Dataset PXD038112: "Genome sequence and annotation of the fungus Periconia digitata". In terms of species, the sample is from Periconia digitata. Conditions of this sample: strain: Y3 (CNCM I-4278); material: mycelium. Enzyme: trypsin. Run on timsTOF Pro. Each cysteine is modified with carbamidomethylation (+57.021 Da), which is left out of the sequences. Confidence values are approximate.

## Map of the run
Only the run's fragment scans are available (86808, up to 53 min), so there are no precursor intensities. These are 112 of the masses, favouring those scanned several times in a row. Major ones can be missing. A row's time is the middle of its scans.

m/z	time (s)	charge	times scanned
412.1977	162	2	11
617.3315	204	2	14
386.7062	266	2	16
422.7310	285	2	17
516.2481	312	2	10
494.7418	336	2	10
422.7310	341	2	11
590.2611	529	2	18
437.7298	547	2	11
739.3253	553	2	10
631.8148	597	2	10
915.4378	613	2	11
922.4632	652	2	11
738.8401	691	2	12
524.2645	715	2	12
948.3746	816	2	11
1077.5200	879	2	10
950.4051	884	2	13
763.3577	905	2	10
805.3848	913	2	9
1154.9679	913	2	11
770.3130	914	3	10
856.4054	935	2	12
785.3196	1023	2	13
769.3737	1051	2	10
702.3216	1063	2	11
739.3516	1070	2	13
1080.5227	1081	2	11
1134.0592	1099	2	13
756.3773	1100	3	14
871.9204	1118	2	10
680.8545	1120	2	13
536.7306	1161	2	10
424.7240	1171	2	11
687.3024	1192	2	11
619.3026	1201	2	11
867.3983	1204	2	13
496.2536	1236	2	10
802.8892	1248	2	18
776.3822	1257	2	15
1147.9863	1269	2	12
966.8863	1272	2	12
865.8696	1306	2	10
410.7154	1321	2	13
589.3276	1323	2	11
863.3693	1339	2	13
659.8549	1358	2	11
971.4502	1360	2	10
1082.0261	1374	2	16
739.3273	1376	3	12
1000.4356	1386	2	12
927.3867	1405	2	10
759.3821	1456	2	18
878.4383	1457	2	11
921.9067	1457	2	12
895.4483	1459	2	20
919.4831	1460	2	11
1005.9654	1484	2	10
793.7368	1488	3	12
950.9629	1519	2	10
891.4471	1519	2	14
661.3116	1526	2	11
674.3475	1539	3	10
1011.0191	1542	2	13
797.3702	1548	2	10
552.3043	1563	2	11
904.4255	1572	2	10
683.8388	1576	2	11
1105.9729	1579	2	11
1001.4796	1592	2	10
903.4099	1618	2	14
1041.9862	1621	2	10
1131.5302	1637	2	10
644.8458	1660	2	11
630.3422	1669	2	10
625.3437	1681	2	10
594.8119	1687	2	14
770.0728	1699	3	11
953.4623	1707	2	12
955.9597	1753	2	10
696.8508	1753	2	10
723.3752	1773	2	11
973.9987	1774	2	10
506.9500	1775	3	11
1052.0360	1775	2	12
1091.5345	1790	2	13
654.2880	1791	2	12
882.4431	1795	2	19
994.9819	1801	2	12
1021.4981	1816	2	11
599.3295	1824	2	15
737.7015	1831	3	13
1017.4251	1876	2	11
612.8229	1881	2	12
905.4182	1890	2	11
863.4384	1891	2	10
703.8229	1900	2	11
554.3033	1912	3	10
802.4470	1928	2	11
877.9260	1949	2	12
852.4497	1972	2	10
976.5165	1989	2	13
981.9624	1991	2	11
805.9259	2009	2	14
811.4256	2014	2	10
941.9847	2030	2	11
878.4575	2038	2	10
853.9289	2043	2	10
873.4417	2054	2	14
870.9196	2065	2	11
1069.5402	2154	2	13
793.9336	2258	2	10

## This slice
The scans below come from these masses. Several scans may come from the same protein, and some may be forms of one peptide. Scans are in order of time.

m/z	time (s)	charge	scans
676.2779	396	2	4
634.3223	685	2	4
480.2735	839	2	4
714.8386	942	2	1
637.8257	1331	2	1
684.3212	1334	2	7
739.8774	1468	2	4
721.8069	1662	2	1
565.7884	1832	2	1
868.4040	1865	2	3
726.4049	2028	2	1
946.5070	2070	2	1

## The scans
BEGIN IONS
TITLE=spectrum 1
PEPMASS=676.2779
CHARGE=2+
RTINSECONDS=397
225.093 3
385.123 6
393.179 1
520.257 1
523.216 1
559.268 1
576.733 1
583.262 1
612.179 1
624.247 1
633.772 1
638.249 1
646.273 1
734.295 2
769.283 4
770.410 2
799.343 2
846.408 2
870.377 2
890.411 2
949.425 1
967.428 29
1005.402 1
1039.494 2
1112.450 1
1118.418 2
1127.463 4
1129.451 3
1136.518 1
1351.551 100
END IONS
Peak assignments:
y_5	583.262
y_7 +SE	799.343
y_8 +A	870.377
y_9 +P	967.428
y_10 +C	1127.463
b_2 +SH	225.093
b_3 +C	385.123
b_7	769.283
b_10 +FSD	1118.418
y_9-H2O	949.425
y_11-NH3++	624.247
p	1351.551
Top candidate: SHCPASEFSDSK (0.99)
Source protein: Uncharacterized protein (PDIGIT_LOCUS2297, A0A9W4U6F8)

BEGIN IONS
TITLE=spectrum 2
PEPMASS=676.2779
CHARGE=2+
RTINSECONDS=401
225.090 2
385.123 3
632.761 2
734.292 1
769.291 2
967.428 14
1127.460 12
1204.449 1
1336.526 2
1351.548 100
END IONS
The same precursor as scan 1 and at about the same time. The peaks in common include that scan's b_3, b_7, y_9 and y_10.
Peak assignments:
y_9	967.428
y_10 +C	1127.460
y_11++ +H	632.761
b_3 +SHC	385.123
b_7	769.291
p	1351.548
Top candidate: SHCPASEFSDSK (0.90)
Source protein: Uncharacterized protein (PDIGIT_LOCUS2297, A0A9W4U6F8)

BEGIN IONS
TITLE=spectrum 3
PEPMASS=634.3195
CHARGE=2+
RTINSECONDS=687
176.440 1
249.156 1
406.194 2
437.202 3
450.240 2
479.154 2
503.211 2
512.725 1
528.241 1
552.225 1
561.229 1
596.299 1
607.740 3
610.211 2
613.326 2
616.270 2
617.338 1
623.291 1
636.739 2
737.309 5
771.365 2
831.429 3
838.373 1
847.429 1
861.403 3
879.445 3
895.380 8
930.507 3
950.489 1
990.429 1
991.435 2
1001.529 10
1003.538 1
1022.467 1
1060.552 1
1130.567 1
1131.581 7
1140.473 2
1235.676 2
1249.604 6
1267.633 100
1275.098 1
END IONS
Peak assignments:
y_6	617.338
y_8 +DV	831.429
y_9 +V	930.507
y_10 +A	1001.529
y_11 +E	1130.567
p	1267.633
Top candidate: HEAVDVTGNVAR (0.85) or none of these (0.15)
Source protein: Methyltransferase type 11 domain-containing protein (PDIGIT_LOCUS2448, A0A9W4U6T9)

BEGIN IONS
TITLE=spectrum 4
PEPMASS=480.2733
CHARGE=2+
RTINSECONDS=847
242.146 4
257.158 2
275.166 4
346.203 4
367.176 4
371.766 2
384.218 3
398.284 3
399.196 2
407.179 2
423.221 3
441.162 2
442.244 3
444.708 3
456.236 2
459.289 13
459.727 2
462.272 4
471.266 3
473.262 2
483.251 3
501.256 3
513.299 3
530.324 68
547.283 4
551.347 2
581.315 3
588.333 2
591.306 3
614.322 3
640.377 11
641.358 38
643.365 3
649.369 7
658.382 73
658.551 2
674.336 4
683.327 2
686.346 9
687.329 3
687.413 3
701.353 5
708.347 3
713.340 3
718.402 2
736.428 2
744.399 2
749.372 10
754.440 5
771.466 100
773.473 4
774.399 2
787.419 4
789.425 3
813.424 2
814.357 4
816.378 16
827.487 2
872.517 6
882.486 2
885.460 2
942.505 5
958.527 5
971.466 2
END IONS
Peak assignments:
y_2 +QK	275.166
y_3 +A	346.203
y_4 +L	459.289
y_5 +A	530.324
y_6 +Q	658.382
y_7 +L	771.466
y_8 +T	872.517
b_5	501.256
y_2-H2O	257.158
y_5-NH3	513.299
y_6-NH3	641.358
y_7-NH3	754.440
b_5-H2O	483.251
p-H2O++	471.266
int. LQ	242.146
int. QALA	384.218
Top candidate: STLQALAQK (0.99)
Source protein: Prefoldin subunit 2 (PDIGIT_LOCUS2239, A0A9W4U6S9)

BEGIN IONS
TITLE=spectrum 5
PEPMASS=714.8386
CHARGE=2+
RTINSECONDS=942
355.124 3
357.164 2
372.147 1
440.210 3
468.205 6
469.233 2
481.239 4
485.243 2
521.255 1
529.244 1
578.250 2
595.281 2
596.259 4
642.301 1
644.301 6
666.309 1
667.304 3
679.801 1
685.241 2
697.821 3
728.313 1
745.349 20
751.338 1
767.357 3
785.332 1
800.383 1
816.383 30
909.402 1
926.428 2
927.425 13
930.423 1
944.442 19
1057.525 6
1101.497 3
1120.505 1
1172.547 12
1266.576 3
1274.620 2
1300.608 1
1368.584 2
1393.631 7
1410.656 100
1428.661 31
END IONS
Peak assignments:
y_4	481.239
y_5 +Y	644.301
y_6 +T	745.349
y_7 +A	816.383
y_8 +Q	944.442
y_9 +L	1057.525
y_10 +D	1172.547
y_11 +Q	1300.608
b_3 +QQD	372.147
y_6-NH3	728.313
y_8-H2O	926.428
y_8-NH3	927.425
y_11-NH3++	642.301
b_3-NH3	355.124
b_4-NH3	468.205
b_5-H2O	595.281
b_5-NH3	596.259
b_6-H2O	666.309
b_6-NH3	667.304
b_7-H2O	767.357
b_8-H2O	930.423
b_10-H2O	1101.497
p	1428.661
Top candidate: QQDLQATYGNYK (0.99)
Source protein: Prefoldin subunit 2 (PDIGIT_LOCUS2239, A0A9W4U6S9)

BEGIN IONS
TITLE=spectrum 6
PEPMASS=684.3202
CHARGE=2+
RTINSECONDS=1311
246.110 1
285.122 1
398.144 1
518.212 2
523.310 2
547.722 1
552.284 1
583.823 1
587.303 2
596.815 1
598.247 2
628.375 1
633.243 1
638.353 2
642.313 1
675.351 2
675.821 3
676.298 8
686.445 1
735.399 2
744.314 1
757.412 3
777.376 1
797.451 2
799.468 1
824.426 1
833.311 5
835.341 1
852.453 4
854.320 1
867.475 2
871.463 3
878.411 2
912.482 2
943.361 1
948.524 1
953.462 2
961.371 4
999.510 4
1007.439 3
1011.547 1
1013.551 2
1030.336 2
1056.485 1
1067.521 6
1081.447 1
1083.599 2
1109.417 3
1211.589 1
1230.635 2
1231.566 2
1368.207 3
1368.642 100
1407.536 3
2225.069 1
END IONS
Peak assignments:
y_6	735.399
y_8 +MS	953.462
y_9 +N	1067.521
b_5	633.243
b_7 +AE	833.311
b_8 +Q	961.371
b_3-NH3	398.144
b_8-H2O	943.361
p-NH3++	675.821
Top candidate: HYNMSAEQFLK (0.90)
Source protein: Methyltransferase type 11 domain-containing protein (PDIGIT_LOCUS2448, A0A9W4U6T9)

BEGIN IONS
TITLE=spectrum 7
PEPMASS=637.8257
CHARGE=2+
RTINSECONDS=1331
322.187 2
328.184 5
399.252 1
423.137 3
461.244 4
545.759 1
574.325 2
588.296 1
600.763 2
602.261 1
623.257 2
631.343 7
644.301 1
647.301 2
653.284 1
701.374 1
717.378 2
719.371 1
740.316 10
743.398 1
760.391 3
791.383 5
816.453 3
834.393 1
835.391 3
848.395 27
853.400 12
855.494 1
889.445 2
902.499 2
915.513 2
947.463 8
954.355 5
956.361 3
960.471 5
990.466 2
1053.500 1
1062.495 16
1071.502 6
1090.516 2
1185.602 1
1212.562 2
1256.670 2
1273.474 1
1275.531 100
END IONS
Peak assignments:
y_5	461.244
y_6 +I	574.325
y_7 +G	631.343
y_8 +C	791.383
y_9 +G	848.395
y_10 +V	947.463
y_11 +D	1062.495
y_12++ +L	588.296
b_3 +VLD	328.184
b_6 +VGC	644.301
Top candidate: VLDVGCGIGGTAR (0.99)
Source protein: Methyltransferase type 11 domain-containing protein (PDIGIT_LOCUS2448, A0A9W4U6T9)

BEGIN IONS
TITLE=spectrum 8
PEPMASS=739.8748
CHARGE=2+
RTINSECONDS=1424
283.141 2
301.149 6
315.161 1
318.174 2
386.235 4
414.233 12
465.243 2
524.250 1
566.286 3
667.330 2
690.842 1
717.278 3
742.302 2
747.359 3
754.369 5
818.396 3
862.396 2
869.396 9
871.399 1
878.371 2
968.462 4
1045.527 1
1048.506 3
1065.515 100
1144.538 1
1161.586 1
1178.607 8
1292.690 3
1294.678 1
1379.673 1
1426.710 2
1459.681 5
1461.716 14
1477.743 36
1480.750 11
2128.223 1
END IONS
Peak assignments:
y_3 +NGK	318.174
y_4 +F	465.243
y_5 +T	566.286
y_7 +ST	754.369
y_8 +D	869.396
y_9 +V	968.462
y_10 +P	1065.515
y_11 +L	1178.607
y_13 +SN	1379.673
b_3 +VSN	301.149
b_4 +L	414.233
b_3-H2O	283.141
b_11-NH3	1144.538
a_4	386.235
Top candidate: VSNLPVDSTTFNGK (0.99)
Source protein: N,N-dimethylformamidase beta subunit-like C-terminal domain-containing protein (PDIGIT_LOCUS2369, A0A9W4U5D7)

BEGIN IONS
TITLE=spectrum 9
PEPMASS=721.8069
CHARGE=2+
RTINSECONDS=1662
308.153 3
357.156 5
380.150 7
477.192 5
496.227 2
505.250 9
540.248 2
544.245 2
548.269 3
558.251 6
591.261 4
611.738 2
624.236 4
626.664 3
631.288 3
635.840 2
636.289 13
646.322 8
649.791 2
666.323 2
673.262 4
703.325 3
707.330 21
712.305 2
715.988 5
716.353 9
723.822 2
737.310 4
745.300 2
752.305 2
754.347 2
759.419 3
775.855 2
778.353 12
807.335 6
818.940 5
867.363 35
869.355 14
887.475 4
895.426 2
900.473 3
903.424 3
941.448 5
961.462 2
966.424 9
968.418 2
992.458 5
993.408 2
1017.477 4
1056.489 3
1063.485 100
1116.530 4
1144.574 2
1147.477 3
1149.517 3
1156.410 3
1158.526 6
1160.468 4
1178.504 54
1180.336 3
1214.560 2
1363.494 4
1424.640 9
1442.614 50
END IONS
Peak assignments:
y_4	505.250
y_5 +M	636.289
y_6 +A	707.330
y_7 +C	867.363
y_8 +V	966.424
y_9 +P	1063.485
y_10 +D	1178.504
b_3 +TYD	380.150
b_4 +P	477.192
b_7 +VCA	807.335
b_5-H2O	558.251
p	1442.614
int. PVC	357.156
Top candidate: TYDPVCAMACVR (0.99)
Source protein: Uncharacterized protein (PDIGIT_LOCUS2297, A0A9W4U6F8)

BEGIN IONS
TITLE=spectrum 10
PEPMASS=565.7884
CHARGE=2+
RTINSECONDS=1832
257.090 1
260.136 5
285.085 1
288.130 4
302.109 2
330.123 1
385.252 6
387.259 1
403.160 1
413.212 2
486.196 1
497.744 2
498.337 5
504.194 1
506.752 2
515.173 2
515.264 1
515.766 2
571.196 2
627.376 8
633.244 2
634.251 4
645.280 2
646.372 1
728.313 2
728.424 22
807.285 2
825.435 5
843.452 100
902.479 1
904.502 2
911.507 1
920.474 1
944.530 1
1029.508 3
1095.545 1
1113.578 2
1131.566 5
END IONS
Peak assignments:
y_3 +PLR	385.252
y_4 +L	498.337
y_5 +E	627.376
y_6 +T	728.424
y_7 +D	843.452
y_8 +W	1029.508
y_8++	515.264
b_2 +TW	288.130
b_3 +D	403.160
b_4 +T	504.194
b_5 +E	633.244
y_7-H2O	825.435
y_8-NH3++	506.752
b_4-H2O	486.196
b_6-H2O	728.313
a_2	260.136
int. WD	302.109
Top candidate: TWDTELPLR (0.99)
Source protein: Methyltransferase type 11 domain-containing protein (PDIGIT_LOCUS2448, A0A9W4U6T9)

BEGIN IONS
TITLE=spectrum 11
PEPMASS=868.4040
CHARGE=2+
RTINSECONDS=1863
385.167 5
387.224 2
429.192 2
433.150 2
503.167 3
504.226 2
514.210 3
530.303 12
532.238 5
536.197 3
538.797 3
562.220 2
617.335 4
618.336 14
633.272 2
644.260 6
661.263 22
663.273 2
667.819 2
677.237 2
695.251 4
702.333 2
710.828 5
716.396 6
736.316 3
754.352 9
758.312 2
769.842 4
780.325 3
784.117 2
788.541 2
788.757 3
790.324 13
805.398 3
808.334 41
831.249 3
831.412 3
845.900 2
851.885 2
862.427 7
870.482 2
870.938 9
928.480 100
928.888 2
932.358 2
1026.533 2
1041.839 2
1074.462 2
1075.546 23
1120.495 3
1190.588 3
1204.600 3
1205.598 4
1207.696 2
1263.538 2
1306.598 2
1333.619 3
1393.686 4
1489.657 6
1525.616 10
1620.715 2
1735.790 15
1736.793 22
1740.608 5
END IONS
Peak assignments:
y_5	530.303
y_6 +S	617.335
y_7 +V	716.396
y_9 +PD	928.480
y_10 +F	1075.546
y_11 +E	1204.600
y_12 +E	1333.619
y_13++ +S	710.828
y_14++ +S	754.352
b_6	661.263
b_7 +F	808.334
b_12	1263.538
y_13-NH3++	702.333
b_4-H2O	385.167
b_5-H2O	514.210
b_7-H2O	790.324
a_6	633.272
y_11 isotope	1205.598
Top candidate: DISSEEFPDVSGNAIR (0.99)
Source protein: N,N-dimethylformamidase beta subunit-like C-terminal domain-containing protein (PDIGIT_LOCUS2369, A0A9W4U5D7)

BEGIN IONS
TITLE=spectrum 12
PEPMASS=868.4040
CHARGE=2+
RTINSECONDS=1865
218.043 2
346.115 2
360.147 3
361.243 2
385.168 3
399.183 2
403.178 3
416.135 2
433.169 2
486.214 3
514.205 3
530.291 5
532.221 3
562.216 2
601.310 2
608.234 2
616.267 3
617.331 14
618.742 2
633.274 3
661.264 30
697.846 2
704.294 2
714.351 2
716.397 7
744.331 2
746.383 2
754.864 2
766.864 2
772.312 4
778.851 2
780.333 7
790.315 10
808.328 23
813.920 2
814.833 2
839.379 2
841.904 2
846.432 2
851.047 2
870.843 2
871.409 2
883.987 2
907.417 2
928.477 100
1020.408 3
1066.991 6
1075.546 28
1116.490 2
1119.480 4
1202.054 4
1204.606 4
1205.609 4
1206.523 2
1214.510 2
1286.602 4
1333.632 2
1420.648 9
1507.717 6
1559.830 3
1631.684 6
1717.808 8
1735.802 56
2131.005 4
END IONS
Same precursor as scan 11 and at about the same time. Shared peaks include scan 11's b_7, y_5, y_6, y_7, y_9, y_10, y_11 and y_12.
Peak assignments:
y_5	530.291
y_6 +S	617.331
y_7 +V	716.397
y_9 +PD	928.477
y_10 +F	1075.546
y_11 +E	1204.606
y_12 +E	1333.632
y_13 +S	1420.648
b_4	403.178
b_5 +E	532.221
b_6 +E	661.264
b_7 +F	808.328
b_9 +PD	1020.408
b_10 +V	1119.480
b_11 +S	1206.523
b_4-H2O	385.168
b_5-H2O	514.205
b_7-H2O	790.315
a_7	780.333
p	1735.802
int. PDVS	399.183
y_11 isotope	1205.609
Top candidate: DISSEEFPDVSGNAIR (0.99)
Source protein: N,N-dimethylformamidase beta subunit-like C-terminal domain-containing protein (PDIGIT_LOCUS2369, A0A9W4U5D7)

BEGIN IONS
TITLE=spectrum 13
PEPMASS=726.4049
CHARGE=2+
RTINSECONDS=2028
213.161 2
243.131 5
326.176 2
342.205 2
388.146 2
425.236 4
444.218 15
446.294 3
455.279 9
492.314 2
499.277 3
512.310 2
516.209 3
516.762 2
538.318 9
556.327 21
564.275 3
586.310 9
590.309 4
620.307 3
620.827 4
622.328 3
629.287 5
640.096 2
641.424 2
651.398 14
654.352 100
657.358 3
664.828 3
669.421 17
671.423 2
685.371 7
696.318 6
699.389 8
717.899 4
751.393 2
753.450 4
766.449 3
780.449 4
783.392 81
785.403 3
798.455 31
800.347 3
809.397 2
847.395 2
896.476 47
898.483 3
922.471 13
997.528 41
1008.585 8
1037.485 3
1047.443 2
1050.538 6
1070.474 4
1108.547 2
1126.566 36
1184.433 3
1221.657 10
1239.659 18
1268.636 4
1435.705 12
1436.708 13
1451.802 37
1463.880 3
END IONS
Peak assignments:
y_4	444.218
y_6 +PL	654.352
y_7 +E	783.392
y_8 +L	896.476
y_9 +T	997.528
y_9++	499.277
y_10 +E	1126.566
y_11 +L	1239.659
b_2 +LV	213.161
b_4 +LE	455.279
b_5 +T	556.327
b_6 +L	669.421
b_7 +E	798.455
b_9 +PL	1008.585
y_10-H2O	1108.547
y_11-H2O	1221.657
b_5-H2O	538.318
b_6-H2O	651.398
b_7-H2O	780.449
p-NH3++	717.899
p	1451.802
int. LE	243.131
Top candidate: LVLETLEPLPGDR (0.99)
Source protein: Prefoldin subunit 2 (PDIGIT_LOCUS2239, A0A9W4U6S9)

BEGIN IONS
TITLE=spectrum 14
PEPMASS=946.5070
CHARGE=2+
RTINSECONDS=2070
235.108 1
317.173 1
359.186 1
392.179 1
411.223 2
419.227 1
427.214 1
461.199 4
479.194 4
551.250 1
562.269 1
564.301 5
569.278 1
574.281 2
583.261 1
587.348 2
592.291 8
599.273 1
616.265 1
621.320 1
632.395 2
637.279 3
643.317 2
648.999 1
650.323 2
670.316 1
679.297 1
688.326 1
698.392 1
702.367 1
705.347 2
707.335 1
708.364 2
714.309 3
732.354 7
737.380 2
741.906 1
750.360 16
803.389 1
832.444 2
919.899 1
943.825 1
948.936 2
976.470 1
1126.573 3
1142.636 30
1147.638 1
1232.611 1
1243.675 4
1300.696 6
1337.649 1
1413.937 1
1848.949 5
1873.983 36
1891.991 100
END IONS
Peak assignments:
y_6	632.395
y_11	1142.636
y_12 +T	1243.675
y_13 +G	1300.696
y_16++ +YSL	832.444
b_3 +LDY	392.179
b_5 +SL	592.291
b_7 +GT	750.360
b_9 +PE	976.470
y_14-H2O++	698.392
y_15-H2O++	741.906
b_4-H2O	461.199
b_5-H2O	574.281
b_7-H2O	732.354
a_5	564.301
p	1891.991
Top candidate: LDYSLGTPENAVIIATSK (0.90)
Source protein: N,N-dimethylformamidase beta subunit-like C-terminal domain-containing protein (PDIGIT_LOCUS2369, A0A9W4U5D7)

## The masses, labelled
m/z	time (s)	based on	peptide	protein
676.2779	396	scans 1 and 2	SHCPASEFSDSK	Uncharacterized protein (A0A9W4U6F8)
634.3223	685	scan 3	HEAVDVTGNVAR	Methyltransferase type 11 domain-containing protein (A0A9W4U6T9)
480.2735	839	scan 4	STLQALAQK	Prefoldin subunit 2 (A0A9W4U6S9)
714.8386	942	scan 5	QQDLQATYGNYK	Prefoldin subunit 2 (A0A9W4U6S9)
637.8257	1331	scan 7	VLDVGCGIGGTAR	Methyltransferase type 11 domain-containing protein (A0A9W4U6T9)
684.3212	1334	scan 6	HYNMSAEQFLK	Methyltransferase type 11 domain-containing protein (A0A9W4U6T9)
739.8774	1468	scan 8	VSNLPVDSTTFNGK	N,N-dimethylformamidase beta subunit-like C-terminal domain-containing protein (A0A9W4U5D7)
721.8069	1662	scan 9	TYDPVCAMACVR	Uncharacterized protein (A0A9W4U6F8)
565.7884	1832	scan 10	TWDTELPLR	Methyltransferase type 11 domain-containing protein (A0A9W4U6T9)
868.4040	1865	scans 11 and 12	DISSEEFPDVSGNAIR	N,N-dimethylformamidase beta subunit-like C-terminal domain-containing protein (A0A9W4U5D7)
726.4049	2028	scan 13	LVLETLEPLPGDR	Prefoldin subunit 2 (A0A9W4U6S9)
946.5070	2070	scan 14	LDYSLGTPENAVIIATSK	N,N-dimethylformamidase beta subunit-like C-terminal domain-containing protein (A0A9W4U5D7)

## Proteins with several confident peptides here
- Scans 1, 2 and 9: 2 peptides of Uncharacterized protein (PDIGIT_LOCUS2297, A0A9W4U6F8). These scans cover residues 31-42 and 86-97 of its 222 residues.
- Scans 3, 6, 7 and 10: 4 peptides of Methyltransferase type 11 domain-containing protein (PDIGIT_LOCUS2448, A0A9W4U6T9). These scans cover residues 35-45, 86-98 and 283-303 of its 344 residues.
- Scans 4, 5 and 13: 3 peptides of Prefoldin subunit 2 (PDIGIT_LOCUS2239, A0A9W4U6S9). These scans cover residues 10-30 and 43-55 of its 114 residues.
- Scans 8, 11, 12 and 14: 3 peptides of N,N-dimethylformamidase beta subunit-like C-terminal domain-containing protein (PDIGIT_LOCUS2369, A0A9W4U5D7). These scans cover residues 227-240, 265-280 and 655-672 of its 759 residues.